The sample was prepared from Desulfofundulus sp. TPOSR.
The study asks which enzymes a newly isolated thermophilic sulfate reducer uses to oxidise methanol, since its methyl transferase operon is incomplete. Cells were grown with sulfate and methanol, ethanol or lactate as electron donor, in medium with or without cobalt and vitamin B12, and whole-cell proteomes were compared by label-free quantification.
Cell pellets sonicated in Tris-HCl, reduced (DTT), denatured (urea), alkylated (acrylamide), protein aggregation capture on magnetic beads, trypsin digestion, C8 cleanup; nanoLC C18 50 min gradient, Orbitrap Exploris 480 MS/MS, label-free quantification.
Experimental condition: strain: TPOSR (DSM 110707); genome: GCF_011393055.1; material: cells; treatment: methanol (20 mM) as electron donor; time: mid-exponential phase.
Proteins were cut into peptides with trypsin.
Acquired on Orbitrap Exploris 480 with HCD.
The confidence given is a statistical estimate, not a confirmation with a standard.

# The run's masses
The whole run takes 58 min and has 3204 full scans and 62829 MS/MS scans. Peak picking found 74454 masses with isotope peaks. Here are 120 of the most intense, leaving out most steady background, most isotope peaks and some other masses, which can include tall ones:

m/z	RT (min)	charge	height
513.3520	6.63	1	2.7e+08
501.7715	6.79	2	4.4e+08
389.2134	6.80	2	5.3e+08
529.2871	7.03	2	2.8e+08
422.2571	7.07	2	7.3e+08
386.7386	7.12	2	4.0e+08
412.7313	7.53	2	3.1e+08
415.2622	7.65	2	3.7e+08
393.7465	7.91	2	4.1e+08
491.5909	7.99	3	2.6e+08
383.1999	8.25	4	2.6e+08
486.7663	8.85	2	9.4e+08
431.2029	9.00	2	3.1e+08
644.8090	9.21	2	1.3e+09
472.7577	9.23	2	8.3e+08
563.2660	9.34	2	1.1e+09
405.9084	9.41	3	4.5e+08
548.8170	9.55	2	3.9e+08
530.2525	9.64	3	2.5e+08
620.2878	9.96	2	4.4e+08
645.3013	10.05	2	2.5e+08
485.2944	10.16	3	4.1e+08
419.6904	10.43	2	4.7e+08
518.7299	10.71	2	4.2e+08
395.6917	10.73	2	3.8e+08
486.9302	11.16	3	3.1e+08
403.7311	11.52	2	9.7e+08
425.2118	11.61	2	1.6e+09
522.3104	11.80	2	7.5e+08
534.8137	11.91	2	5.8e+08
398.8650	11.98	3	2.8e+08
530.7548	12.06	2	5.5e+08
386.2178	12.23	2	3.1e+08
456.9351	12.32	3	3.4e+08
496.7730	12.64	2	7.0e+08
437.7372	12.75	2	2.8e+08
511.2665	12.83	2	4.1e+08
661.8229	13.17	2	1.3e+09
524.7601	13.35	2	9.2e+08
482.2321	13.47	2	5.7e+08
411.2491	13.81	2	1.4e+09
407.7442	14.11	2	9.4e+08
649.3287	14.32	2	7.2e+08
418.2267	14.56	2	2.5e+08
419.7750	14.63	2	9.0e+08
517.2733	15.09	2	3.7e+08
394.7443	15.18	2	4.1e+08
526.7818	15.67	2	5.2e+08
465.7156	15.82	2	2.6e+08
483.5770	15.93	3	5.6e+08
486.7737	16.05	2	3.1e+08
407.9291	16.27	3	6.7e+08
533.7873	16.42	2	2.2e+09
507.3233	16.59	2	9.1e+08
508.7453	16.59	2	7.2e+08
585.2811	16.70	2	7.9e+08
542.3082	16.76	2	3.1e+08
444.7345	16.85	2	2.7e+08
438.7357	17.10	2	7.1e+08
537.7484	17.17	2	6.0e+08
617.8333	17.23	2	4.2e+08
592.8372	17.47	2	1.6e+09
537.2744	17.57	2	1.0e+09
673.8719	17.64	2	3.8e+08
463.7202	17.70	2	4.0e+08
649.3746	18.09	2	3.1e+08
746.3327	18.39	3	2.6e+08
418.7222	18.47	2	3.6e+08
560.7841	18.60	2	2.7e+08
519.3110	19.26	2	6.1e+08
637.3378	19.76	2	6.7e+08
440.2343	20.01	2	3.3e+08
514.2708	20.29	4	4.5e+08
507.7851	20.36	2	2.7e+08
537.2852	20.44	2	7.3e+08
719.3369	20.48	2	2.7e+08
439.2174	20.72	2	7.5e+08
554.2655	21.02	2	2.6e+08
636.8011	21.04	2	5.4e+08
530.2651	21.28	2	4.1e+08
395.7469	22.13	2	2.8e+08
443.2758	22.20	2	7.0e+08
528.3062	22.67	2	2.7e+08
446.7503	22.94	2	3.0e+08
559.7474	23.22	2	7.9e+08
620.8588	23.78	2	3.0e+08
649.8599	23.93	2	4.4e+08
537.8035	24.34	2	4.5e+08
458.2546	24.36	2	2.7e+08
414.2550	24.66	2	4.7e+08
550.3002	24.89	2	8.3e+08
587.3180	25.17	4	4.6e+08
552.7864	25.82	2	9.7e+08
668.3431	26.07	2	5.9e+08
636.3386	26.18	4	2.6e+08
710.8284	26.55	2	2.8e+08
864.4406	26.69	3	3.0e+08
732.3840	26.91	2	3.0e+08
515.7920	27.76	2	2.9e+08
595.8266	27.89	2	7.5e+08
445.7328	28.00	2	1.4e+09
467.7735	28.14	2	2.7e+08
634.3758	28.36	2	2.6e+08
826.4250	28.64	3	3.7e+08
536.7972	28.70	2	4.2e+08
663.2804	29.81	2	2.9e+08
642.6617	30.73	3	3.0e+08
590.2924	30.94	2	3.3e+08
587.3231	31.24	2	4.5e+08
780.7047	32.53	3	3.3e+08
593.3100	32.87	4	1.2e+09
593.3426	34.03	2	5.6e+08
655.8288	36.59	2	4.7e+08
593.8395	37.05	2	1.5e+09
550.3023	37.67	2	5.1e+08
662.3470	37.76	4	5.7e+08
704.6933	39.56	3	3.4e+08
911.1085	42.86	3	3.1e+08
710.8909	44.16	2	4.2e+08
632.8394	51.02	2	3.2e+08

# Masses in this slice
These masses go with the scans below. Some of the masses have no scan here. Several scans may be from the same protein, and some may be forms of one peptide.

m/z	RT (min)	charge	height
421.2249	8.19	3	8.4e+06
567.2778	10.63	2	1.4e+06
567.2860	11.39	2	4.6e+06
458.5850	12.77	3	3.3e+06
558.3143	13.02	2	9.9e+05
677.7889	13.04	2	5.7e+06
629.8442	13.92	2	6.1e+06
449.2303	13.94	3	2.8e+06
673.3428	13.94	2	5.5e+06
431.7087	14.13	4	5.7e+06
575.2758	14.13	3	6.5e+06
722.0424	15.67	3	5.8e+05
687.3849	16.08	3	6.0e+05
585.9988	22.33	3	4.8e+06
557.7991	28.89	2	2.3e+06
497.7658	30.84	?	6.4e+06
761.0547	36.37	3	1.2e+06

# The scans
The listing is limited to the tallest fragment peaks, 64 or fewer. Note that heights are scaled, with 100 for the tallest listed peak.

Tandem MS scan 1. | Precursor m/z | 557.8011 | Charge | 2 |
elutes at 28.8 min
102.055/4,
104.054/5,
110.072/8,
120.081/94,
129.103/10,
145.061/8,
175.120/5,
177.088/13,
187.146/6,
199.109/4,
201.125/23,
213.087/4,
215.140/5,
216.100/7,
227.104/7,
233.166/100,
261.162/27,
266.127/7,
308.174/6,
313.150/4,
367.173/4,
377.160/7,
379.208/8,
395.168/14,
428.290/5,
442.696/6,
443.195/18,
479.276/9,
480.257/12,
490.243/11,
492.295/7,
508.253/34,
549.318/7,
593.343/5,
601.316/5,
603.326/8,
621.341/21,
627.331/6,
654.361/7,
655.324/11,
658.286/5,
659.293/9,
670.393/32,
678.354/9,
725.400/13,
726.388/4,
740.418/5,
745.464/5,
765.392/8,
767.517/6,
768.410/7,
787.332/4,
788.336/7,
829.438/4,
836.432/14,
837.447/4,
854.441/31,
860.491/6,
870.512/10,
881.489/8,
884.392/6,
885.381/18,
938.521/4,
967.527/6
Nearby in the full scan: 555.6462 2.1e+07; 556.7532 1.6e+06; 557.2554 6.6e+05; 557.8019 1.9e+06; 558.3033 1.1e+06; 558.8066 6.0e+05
What each peak is:
* 177.088 = y2
* 654.361 = y7
* 725.400 = y8
* 854.441 = y9
* 967.527 = y10
* 261.162 = b2
* 655.324 = b6
* 768.410 = b7
* 881.489 = b8
* 938.521 = b9
* 216.100 = y3-H2O
* 836.432 = y9-H2O
* 233.166 = a2
* 627.331 = a6
* 740.418 = a7
* 145.061 = internal-GS
* 266.127 = internal-AGH
* 308.174 = internal-GHI
* 379.208 = internal-AGHI
* 395.168 = internal-EAGH
* 102.055 = imm(E)
* 110.072 = imm(H)
* 120.081 = imm(F)
Proposed sequence: FLEAGHILGSA
Match confidence: firm, 99%

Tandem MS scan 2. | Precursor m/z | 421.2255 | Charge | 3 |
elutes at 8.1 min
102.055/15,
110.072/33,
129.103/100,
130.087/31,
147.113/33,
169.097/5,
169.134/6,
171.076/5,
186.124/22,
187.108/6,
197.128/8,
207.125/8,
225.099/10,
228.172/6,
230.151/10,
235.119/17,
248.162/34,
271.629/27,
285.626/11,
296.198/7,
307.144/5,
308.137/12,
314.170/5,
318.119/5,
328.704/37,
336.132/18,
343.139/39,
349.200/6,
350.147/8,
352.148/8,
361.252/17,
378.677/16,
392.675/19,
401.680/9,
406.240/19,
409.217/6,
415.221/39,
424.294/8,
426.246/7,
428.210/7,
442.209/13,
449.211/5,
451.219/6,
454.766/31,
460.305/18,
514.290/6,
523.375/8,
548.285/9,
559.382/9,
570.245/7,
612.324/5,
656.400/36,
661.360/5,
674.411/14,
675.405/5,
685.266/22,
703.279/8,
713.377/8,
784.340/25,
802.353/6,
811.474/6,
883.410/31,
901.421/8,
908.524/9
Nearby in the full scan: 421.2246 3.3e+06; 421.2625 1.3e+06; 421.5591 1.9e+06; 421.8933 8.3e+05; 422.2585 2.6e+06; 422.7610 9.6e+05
What each peak is:
* 147.113 = y1
* 248.162 = y2
* 559.382 = y5
* 674.411 = y6
* 811.474 = y7
* 406.240 = y7++
* 908.524 = y8
* 454.766 = y8++
* 349.200 = y9+++
* 703.279 = b6
* 352.148 = b6++
* 802.353 = b7
* 401.680 = b7++
* 901.421 = b8
* 451.219 = b8++
* 129.103 = y1-H2O
* 130.087 = y1-NH3
* 230.151 = y2-H2O
* 656.400 = y6-H2O
* 328.704 = y6-H2O++
* 514.290 = y9-H2O++
* 336.132 = b3-H2O
* 570.245 = b5-H2O
* 285.626 = b5-H2O++
* 685.266 = b6-H2O
* 343.139 = b6-H2O++
* 784.340 = b7-H2O
* 392.675 = b7-H2O++
* 883.410 = b8-H2O
* 442.209 = b8-H2O++
* 102.055 = a1
* 415.221 = p-H2O+++
* 207.125 = internal-HP-CO
* 225.099 = internal-SH
* 235.119 = internal-HP
* 314.170 = internal-DVV
* 350.147 = internal-PHD
* 548.285 = internal-PHDVV
* 110.072 = imm(H)
Proposed sequence: ESHPHDVVITK
Match confidence: firm, 99%

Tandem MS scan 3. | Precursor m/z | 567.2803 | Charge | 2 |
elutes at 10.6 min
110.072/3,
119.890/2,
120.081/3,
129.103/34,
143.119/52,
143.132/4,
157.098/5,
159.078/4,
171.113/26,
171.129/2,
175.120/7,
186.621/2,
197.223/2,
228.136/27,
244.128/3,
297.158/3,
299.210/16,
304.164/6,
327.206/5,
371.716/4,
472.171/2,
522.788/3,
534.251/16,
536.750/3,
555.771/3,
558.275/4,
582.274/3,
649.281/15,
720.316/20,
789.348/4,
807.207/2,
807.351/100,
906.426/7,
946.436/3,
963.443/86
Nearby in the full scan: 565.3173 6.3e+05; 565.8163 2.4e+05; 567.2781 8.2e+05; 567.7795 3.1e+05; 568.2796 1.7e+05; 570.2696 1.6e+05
What each peak is:
* 175.120 = y1
* 304.164 = y2
* 534.251 = y4
* 649.281 = y5
* 720.316 = y6
* 807.351 = y7
* 906.426 = y8
* 963.443 = y9
* 171.113 = b2
* 228.136 = b3
* 327.206 = b4
* 789.348 = y7-H2O
* 143.119 = a2
* 299.210 = a4
* 558.275 = p-H2O++
* 129.103 = internal-VG-CO
* 157.098 = internal-VG
* 159.078 = internal-SA
Proposed sequence: AVGVSADTEER
Match confidence: firm, 99%

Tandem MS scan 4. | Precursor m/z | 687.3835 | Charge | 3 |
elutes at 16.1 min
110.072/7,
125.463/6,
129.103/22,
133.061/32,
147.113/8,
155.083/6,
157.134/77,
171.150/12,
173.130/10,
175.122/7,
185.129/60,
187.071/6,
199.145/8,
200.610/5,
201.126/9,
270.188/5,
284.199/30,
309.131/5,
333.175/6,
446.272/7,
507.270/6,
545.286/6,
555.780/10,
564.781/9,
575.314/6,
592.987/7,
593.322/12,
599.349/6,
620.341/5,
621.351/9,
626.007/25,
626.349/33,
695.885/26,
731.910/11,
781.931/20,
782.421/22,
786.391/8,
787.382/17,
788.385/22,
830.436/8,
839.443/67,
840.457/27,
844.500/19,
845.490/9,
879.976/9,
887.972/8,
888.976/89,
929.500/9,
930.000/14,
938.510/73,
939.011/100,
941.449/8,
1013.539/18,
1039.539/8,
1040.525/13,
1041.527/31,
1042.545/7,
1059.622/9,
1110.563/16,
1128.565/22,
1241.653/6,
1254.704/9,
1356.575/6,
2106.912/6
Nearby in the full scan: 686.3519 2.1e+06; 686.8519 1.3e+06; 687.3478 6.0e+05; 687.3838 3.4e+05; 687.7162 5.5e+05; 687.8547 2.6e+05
What each peak is:
* 175.122 = y1
* 446.272 = y4
* 575.314 = y5
* 844.500 = y8
* 1059.622 = y10
* 695.885 = y13++
* 781.931 = y15++
* 839.443 = y16++
* 888.976 = y17++
* 592.987 = y17+++
* 938.510 = y18++
* 626.007 = y18+++
* 185.129 = b2
* 284.199 = b3
* 599.349 = b6
* 830.436 = y16-H2O++
* 879.976 = y17-H2O++
* 929.500 = y18-H2O++
* 930.000 = y18-NH3++
* 157.134 = a2
* 171.150 = internal-VV-CO
* 173.130 = internal-TV-CO
* 199.145 = internal-VV
* 201.126 = internal-TV
* 110.072 = imm(H)
* 593.322 = y17+++ isotope
* 939.011 = y18++ isotope
Proposed sequence: AIVVDTAHGHSKGVLETVAR
Match confidence: firm, 99%

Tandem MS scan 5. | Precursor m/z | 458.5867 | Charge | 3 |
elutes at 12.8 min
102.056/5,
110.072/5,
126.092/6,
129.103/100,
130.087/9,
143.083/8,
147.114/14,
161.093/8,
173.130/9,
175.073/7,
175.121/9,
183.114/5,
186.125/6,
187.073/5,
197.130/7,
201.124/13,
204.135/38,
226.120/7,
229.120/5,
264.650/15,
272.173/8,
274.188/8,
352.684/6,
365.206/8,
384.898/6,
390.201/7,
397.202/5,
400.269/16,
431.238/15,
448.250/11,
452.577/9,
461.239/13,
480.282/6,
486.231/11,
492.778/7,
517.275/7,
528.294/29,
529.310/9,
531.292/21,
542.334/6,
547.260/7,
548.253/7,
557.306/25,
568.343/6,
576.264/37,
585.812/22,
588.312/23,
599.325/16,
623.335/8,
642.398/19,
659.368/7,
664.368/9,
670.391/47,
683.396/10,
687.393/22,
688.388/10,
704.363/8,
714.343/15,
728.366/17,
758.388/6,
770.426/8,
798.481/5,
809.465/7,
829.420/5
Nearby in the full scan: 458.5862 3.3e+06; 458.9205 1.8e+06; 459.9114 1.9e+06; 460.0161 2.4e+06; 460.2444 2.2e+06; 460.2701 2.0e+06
What each peak is:
* 147.114 = y1
* 204.135 = y2
* 390.201 = y4
* 461.239 = y5
* 576.264 = y6
* 704.363 = y7
* 352.684 = y7++
* 201.124 = b2
* 557.306 = b5
* 670.391 = b6
* 798.481 = b7
* 492.778 = b9++
* 528.294 = b10++
* 585.812 = b11++
* 129.103 = y1-H2O
* 130.087 = y1-NH3
* 186.125 = y2-H2O
* 183.114 = b2-H2O
* 448.250 = b8-H2O++
* 173.130 = a2
* 529.310 = a5
* 642.398 = a6
* 452.577 = p-H2O+++
* 102.056 = imm(E)
Proposed sequence: TVREALKN(+0.98)AADGK
Match confidence: firm, 99%

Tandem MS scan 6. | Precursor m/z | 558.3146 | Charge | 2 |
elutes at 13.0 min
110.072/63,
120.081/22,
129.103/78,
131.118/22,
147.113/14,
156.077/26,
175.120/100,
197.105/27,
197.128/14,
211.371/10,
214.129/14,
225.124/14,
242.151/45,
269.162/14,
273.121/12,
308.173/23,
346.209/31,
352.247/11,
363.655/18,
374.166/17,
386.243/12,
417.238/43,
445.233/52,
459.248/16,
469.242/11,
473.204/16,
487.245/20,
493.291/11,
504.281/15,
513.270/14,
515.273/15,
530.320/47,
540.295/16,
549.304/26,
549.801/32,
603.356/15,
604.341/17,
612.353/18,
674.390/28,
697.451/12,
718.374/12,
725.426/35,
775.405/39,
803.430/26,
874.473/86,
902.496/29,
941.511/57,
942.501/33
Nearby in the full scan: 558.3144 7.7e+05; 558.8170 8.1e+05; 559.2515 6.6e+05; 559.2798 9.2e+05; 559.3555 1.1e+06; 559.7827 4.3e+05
What each peak is:
* 175.120 = y1
* 504.281 = y4
* 603.356 = y5
* 674.390 = y6
* 803.430 = y7
* 902.496 = y8
* 214.129 = b2
* 513.270 = b5
* 612.353 = b6
* 725.426 = b7
* 941.511 = b9
* 273.121 = y2-NH3
* 374.166 = y3-NH3
* 487.245 = y4-NH3
* 197.105 = b2-NH3
* 549.304 = p-H2O++
* 549.801 = p-NH3++
Proposed sequence: GRVEAVITDR
Match confidence: firm, 99%

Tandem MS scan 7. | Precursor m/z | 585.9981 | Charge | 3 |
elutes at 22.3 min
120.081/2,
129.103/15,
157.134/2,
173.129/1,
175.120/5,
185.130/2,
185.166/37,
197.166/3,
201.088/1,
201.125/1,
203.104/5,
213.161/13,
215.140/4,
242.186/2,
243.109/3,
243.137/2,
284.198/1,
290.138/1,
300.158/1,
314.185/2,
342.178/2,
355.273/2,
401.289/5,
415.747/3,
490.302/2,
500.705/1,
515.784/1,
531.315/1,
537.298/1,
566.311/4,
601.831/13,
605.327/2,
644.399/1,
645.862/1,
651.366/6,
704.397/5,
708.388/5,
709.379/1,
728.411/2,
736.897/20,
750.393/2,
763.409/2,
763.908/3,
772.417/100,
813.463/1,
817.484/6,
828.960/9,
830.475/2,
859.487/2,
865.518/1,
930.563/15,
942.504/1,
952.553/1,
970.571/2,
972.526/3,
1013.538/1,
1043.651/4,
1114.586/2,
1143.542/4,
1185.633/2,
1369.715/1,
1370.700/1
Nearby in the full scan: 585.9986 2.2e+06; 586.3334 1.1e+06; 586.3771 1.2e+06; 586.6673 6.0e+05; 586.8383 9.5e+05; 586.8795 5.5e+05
What each peak is:
* 175.120 = y1
* 401.289 = y3
* 415.747 = y7++
* 515.784 = y9++
* 566.311 = y10++
* 601.831 = y11++
* 651.366 = y12++
* 708.388 = y13++
* 736.897 = y14++
* 772.417 = y15++
* 828.960 = y16++
* 213.161 = b2
* 284.198 = b3
* 813.463 = y7-NH3
* 942.504 = y8-NH3
* 1013.538 = y9-NH3
* 1114.586 = y10-NH3
* 1185.633 = y11-NH3
* 763.409 = y15-H2O++
* 763.908 = y15-NH3++
* 185.166 = a2
* 157.134 = internal-IA-CO
* 185.130 = internal-IA
* 201.088 = internal-AE
* 243.109 = internal-AGN
* 342.178 = internal-AGNV
Proposed sequence: VIAGNVATAEGTRDLIR
Match confidence: firm, 99%

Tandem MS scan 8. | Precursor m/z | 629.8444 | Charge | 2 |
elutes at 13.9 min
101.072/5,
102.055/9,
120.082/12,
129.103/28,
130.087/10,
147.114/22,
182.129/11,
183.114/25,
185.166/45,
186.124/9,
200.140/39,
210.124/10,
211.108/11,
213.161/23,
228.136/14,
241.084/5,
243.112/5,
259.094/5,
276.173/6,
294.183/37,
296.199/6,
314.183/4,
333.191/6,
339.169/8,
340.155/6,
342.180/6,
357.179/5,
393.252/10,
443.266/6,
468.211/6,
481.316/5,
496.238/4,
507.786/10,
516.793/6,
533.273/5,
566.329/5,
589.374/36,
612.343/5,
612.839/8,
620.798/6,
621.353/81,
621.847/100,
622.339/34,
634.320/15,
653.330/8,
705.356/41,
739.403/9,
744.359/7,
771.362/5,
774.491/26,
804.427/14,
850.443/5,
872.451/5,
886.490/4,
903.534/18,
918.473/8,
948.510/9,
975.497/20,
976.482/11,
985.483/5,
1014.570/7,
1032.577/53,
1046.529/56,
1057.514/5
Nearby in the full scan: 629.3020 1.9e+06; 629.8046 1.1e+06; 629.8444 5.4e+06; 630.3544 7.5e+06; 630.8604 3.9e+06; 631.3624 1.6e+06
What each peak is:
* 276.173 = y2
* 333.191 = y3
* 533.273 = y5
* 634.320 = y6
* 705.356 = y7
* 804.427 = y8
* 918.473 = y9
* 975.497 = y10
* 1046.529 = y11
* 213.161 = b2
* 185.166 = a2
* 243.112 = internal-AGN
* 342.180 = internal-AGNV
* 102.055 = imm(E)
Proposed sequence: VIAGNVATAEGTR
Match confidence: firm, 99%

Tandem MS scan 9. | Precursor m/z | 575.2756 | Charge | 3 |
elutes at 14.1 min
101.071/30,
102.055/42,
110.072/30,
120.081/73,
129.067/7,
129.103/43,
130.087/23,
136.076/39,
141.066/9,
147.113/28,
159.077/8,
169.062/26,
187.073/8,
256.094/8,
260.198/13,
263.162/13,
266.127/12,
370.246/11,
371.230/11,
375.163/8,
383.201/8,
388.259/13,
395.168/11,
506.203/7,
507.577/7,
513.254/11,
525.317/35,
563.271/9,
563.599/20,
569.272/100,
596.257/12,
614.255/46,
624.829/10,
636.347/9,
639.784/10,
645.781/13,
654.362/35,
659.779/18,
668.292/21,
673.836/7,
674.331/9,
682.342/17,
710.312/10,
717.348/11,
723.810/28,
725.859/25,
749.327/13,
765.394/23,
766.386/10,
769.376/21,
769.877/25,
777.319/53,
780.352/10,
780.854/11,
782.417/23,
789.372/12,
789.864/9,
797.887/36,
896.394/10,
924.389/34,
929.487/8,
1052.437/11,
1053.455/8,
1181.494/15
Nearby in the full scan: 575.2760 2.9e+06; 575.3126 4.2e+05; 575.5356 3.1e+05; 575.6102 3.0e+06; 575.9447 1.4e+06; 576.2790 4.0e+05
What each peak is:
* 147.113 = y1
* 260.198 = y2
* 388.259 = y3
* 525.317 = y4
* 263.162 = y4++
* 654.362 = y5
* 782.417 = y6
* 929.487 = y7
* 624.829 = y9++
* 682.342 = y10++
* 725.859 = y11++
* 769.376 = y12++
* 513.254 = y12+++
* 797.887 = y13++
* 187.073 = b2
* 129.103 = y1-H2O
* 130.087 = y1-NH3
* 370.246 = y3-H2O
* 371.230 = y3-NH3
* 636.347 = y5-H2O
* 765.394 = y6-NH3
* 383.201 = y6-NH3++
* 673.836 = y10-NH3++
* 717.348 = y11-NH3++
* 789.372 = y13-NH3++
* 169.062 = b2-H2O
* 256.094 = b3-H2O
* 614.255 = b6-H2O
* 777.319 = b7-H2O
* 924.389 = b8-H2O
* 1181.494 = b10-H2O
* 659.779 = b11-H2O++
* 723.810 = b12-H2O++
* 780.352 = b13-H2O++
* 102.055 = a1
* 159.077 = a2
* 569.272 = p-H2O+++
* 266.127 = internal-HQ
* 395.168 = internal-QEH
* 101.071 = imm(Q)
* 110.072 = imm(H)
* 120.081 = imm(F)
* 136.076 = imm(Y)
* 769.877 = y12++ isotope
* 780.854 = b13-H2O++ isotope
Proposed sequence: EGSSDRYFQEHQLK
Match confidence: firm, 99%

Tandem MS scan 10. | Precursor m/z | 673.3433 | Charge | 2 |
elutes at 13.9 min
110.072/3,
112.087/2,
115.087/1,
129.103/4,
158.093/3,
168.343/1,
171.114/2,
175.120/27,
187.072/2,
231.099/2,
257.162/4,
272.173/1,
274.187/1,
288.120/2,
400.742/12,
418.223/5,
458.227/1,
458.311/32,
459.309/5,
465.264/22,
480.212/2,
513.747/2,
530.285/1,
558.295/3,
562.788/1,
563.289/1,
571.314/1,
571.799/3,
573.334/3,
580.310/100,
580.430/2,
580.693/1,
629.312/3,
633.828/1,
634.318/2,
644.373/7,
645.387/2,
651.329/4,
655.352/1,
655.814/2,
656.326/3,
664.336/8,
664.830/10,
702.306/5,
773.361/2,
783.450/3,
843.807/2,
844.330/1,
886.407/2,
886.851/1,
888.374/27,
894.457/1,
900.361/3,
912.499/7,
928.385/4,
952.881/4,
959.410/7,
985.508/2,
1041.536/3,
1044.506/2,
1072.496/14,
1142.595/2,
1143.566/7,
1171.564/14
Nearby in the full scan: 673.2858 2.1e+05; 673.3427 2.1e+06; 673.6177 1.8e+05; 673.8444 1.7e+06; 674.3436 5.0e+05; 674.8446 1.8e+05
What each peak is:
* 175.120 = y1
* 274.187 = y2
* 458.311 = y4
* 573.334 = y5
* 644.373 = y6
* 400.742 = y7++
* 465.264 = y8++
* 580.310 = y10++
* 187.072 = b2
* 288.120 = b3
* 702.306 = b6
* 888.374 = b8
* 959.410 = b9
* 480.212 = b9++
* 1072.496 = b10
* 1171.564 = b11
* 158.093 = y1-NH3
* 257.162 = y2-NH3
* 783.450 = y7-NH3
* 912.499 = y8-NH3
* 1041.536 = y9-NH3
* 1142.595 = y10-NH3
* 571.799 = y10-NH3++
* 629.312 = y11-NH3++
* 1044.506 = a10
* 1143.566 = a11
* 664.336 = p-H2O++
* 664.830 = p-NH3++
* 231.099 = internal-TE
* 112.087 = imm(R-NH3)
Proposed sequence: ADTEERADALVR
Match confidence: firm, 99%

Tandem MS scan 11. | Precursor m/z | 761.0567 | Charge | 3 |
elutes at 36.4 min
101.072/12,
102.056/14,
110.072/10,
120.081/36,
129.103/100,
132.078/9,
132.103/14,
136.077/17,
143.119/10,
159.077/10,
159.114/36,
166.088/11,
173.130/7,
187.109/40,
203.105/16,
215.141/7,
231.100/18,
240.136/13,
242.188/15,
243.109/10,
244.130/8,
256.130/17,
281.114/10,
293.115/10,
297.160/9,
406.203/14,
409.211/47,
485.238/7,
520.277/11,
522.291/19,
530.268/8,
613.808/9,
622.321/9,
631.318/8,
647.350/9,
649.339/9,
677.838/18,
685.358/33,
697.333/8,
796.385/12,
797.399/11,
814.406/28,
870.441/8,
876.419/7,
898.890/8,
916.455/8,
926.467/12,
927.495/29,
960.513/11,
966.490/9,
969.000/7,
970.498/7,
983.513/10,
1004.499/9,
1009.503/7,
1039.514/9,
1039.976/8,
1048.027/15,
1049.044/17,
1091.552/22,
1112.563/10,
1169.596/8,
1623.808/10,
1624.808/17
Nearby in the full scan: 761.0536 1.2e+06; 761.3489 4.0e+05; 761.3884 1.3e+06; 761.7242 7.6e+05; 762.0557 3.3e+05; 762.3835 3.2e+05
What each peak is:
* 166.088 = y1
* 281.114 = y2
* 409.211 = y3
* 522.291 = y4
* 685.358 = y5
* 814.406 = y6
* 927.495 = y7
* 1169.596 = y9
* 1623.808 = y13
* 969.000 = y16++
* 1004.499 = y17++
* 1048.027 = y18++
* 1091.552 = y19++
* 187.109 = b2
* 530.268 = b6
* 870.441 = b9
* 983.513 = b10
* 1112.563 = b11
* 613.808 = b12++
* 677.838 = b13++
* 796.385 = y6-H2O
* 1039.514 = y18-NH3++
* 256.130 = b3-H2O
* 966.490 = b10-NH3
* 159.114 = a2
* 159.077 = internal-SA
* 242.188 = internal-LK
* 243.109 = internal-NQ
* 244.130 = internal-KD
* 293.115 = internal-EY
* 406.203 = internal-LEY
* 485.238 = internal-LENQ
* 520.277 = internal-YLKD
* 101.072 = imm(Q)
* 102.056 = imm(E)
* 120.081 = imm(F)
* 136.077 = imm(Y)
* 1624.808 = y13 isotope
Proposed sequence: VSSAGQKPDLENQLEYLKDF
Match confidence: firm, 99%

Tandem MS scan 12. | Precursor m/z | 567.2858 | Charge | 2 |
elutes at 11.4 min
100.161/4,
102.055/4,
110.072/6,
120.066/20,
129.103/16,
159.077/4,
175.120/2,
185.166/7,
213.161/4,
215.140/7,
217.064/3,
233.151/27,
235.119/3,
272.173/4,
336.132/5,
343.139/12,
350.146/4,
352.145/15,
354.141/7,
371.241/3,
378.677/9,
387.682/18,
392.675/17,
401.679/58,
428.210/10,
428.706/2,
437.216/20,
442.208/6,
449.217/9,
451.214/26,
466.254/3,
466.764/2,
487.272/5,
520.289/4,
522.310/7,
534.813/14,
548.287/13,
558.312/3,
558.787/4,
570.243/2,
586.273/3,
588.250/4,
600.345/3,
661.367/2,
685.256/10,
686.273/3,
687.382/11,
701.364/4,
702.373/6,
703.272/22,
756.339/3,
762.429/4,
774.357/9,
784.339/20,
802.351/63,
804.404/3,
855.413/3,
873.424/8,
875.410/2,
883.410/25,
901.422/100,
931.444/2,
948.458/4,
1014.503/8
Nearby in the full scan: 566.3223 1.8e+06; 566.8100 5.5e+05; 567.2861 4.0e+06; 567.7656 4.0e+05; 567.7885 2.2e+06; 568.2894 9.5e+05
Relative to scan 2, this peptide measures about 128.10 Da lighter. The peaks in common include that scan's b6++, b7, b7++, b8 and b8++. Shifted by that mass: scan 2's y2 to 120.066 (y1 here).
What each peak is:
* 120.066 = y1
* 233.151 = y2
* 354.141 = b3
* 588.250 = b5
* 352.145 = b6++
* 802.351 = b7
* 401.679 = b7++
* 901.422 = b8
* 451.214 = b8++
* 1014.503 = b9
* 215.140 = y2-H2O
* 336.132 = b3-H2O
* 570.243 = b5-H2O
* 343.139 = b6-H2O++
* 784.339 = b7-H2O
* 392.675 = b7-H2O++
* 883.410 = b8-H2O
* 442.208 = b8-H2O++
* 102.055 = a1
* 774.357 = a7
* 873.424 = a8
* 185.166 = internal-VI-CO
* 213.161 = internal-VI
* 235.119 = internal-HP
* 350.146 = internal-PHD
* 449.217 = internal-PHDV
* 548.287 = internal-PHDVV
* 661.367 = internal-PHDVVI
* 110.072 = imm(H)
Proposed sequence: ESHPHDVVIT
Match confidence: firm, 99%

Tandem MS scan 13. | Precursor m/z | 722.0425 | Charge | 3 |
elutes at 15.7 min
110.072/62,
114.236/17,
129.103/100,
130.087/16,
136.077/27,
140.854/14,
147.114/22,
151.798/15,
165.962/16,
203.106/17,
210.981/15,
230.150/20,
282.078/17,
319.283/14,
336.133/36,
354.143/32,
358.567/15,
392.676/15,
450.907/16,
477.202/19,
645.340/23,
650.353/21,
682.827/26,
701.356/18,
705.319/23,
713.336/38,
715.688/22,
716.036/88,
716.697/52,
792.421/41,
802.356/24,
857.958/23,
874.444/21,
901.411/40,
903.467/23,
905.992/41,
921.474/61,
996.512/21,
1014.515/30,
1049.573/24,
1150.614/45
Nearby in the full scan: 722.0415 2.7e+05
Compared with scan 2, the neutral mass is about 902.45 Da heavier. Shared peaks include scan 2's b7, b8 and y1. Moved by the same mass, divided by the ion's charge: scan 2's y2 to 1150.614 (y10 here), y8++ to 905.992 (y16++ here).
What each peak is:
* 147.114 = y1
* 792.421 = y7
* 921.474 = y8
* 1049.573 = y9
* 1150.614 = y10
* 905.992 = y16++
* 354.143 = b3
* 802.356 = b7
* 901.411 = b8
* 1014.515 = b9
* 129.103 = y1-H2O
* 130.087 = y1-NH3
* 903.467 = y8-H2O
* 336.133 = b3-H2O
* 392.676 = b7-H2O++
* 996.512 = b9-H2O
* 716.036 = p-H2O+++
* 230.150 = internal-TK
* 110.072 = imm(H)
* 136.077 = imm(Y)
Proposed sequence: ESHPHDVVITKEAPNYSLK
Match confidence: good, 90%

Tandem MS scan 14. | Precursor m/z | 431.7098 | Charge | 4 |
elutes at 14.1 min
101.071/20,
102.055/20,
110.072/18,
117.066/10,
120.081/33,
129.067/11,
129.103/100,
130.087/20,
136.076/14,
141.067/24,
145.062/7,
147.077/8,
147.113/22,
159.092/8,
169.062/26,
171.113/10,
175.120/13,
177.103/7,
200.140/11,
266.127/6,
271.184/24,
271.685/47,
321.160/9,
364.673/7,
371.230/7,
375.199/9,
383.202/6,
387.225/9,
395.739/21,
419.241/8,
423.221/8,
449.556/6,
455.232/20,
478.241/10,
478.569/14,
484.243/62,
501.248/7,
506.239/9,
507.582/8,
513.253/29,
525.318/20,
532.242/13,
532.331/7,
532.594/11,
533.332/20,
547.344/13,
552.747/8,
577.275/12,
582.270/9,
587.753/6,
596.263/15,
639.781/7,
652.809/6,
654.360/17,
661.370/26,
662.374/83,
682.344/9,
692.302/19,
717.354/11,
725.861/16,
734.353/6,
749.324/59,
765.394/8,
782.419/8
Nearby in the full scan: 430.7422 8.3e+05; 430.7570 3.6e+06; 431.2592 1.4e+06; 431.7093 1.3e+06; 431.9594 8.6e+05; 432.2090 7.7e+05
The same neutral mass as scan 9, at another charge and at about the same time. Shared peaks include scan 9's y1, y4, y5, y6, y10++, y11++ and y12+++.
What each peak is:
* 147.113 = y1
* 525.318 = y4
* 654.360 = y5
* 782.419 = y6
* 682.344 = y10++
* 455.232 = y10+++
* 725.861 = y11++
* 484.243 = y11+++
* 513.253 = y12+++
* 129.103 = y1-H2O
* 130.087 = y1-NH3
* 371.230 = y3-NH3
* 765.394 = y6-NH3
* 383.202 = y6-NH3++
* 717.354 = y11-NH3++
* 169.062 = b2-H2O
* 102.055 = a1
* 582.270 = internal-DRYF
* 101.071 = imm(Q)
* 110.072 = imm(H)
* 120.081 = imm(F)
* 136.076 = imm(Y)
Proposed sequence: EGSSDRYFQEHQLK
Match confidence: firm, 99%

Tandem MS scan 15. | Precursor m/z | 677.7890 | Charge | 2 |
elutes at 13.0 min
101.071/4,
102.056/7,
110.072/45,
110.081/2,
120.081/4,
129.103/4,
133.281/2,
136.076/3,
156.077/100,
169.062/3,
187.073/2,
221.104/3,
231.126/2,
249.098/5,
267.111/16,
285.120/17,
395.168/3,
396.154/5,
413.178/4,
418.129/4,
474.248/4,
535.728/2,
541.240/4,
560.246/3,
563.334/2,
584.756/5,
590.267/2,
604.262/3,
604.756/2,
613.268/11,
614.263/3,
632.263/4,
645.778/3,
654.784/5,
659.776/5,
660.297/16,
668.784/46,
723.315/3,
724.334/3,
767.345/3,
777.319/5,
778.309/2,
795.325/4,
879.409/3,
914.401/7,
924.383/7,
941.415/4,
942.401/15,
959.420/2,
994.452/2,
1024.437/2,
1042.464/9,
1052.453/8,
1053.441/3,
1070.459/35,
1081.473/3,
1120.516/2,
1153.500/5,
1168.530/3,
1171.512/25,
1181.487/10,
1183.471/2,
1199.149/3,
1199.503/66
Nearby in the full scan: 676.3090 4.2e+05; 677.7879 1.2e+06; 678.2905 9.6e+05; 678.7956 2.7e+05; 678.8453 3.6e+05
Against scan 9, the neutral mass is about 369.24 Da lighter. Recurring here: that scan's b2. Moved by the same mass, divided by the ion's charge: that scan's y4 to 156.077 (y1 here), y5 to 285.120 (y2 here), y6 to 413.178 (y3 here), y7 to 560.246 (y4 here), y11++ to 541.240 (y8++ here).
What each peak is:
* 156.077 = y1
* 285.120 = y2
* 413.178 = y3
* 560.246 = y4
* 723.315 = y5
* 879.409 = y6
* 994.452 = y7
* 1081.473 = y8
* 541.240 = y8++
* 584.756 = y9++
* 613.268 = y10++
* 187.073 = b2
* 632.263 = b6
* 795.325 = b7
* 942.401 = b8
* 1070.459 = b9
* 535.728 = b9++
* 1199.503 = b10
* 267.111 = y2-H2O
* 395.168 = y3-H2O
* 396.154 = y3-NH3
* 604.262 = y10-H2O++
* 604.756 = y10-NH3++
* 169.062 = b2-H2O
* 614.263 = b6-H2O
* 777.319 = b7-H2O
* 778.309 = b7-NH3
* 924.383 = b8-H2O
* 1052.453 = b9-H2O
* 1053.441 = b9-NH3
* 1181.487 = b10-H2O
* 102.056 = a1
* 914.401 = a8
* 1042.464 = a9
* 1171.512 = a10
* 668.784 = p-H2O++
* 101.071 = imm(Q)
* 110.072 = imm(H)
* 120.081 = imm(F)
* 136.076 = imm(Y)
Proposed sequence: EGSSDRYFQEH
Match confidence: firm, 99%

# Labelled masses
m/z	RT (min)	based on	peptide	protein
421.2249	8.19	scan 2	ESHPHDVVITK	guaB
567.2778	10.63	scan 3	AVGVSADTEER	guaB
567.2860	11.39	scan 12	ESHPHDVVIT	guaB
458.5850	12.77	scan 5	TVREALKN(+0.98)AADGK	DNA binding domain-containing protein, excisionase family (A0A1M6GEJ8)
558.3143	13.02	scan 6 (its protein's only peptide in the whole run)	GRVEAVITDR	Polar amino acid transport system substrate-binding protein (A0A1M6M7V8) (rests on one peptide)
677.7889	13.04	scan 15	EGSSDRYFQEH	guaB
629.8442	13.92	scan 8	VIAGNVATAEGTR	guaB
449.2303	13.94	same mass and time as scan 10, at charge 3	ADTEERADALVR	guaB
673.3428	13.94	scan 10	ADTEERADALVR	guaB
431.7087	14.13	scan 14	EGSSDRYFQEHQLK	guaB
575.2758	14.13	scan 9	EGSSDRYFQEHQLK	guaB
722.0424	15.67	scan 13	ESHPHDVVITKEAPNYSLK	guaB
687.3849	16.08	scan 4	AIVVDTAHGHSKGVLETVAR	guaB
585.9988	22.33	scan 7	VIAGNVATAEGTRDLIR	guaB
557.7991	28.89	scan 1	FLEAGHILGSA	Metallo-beta-lactamase family protein (A0A1M6CFG6)
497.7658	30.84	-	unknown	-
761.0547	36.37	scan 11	VSSAGQKPDLENQLEYLKDF	DNA binding domain-containing protein, excisionase family (A0A1M6GEJ8)

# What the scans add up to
- Scans 2, 3, 4, 7, 8, 9, 10, 12, 13, 14 and 15: 10 peptides of Inosine-5'-monophosphate dehydrogenase (guaB, A0A1M6CIL3, Desulfofundulus thermosubterraneus). These scans cover residues 224-240, 245-264, 274-290, 397-410 and 468-486 of its 486 residues.
- Scans 5 and 11: 2 peptides of DNA binding domain-containing protein, excisionase family (SAMN02745219_01704, A0A1M6GEJ8, Desulfofundulus thermosubterraneus). These scans cover residues 67-86 and 198-210 of its 218 residues.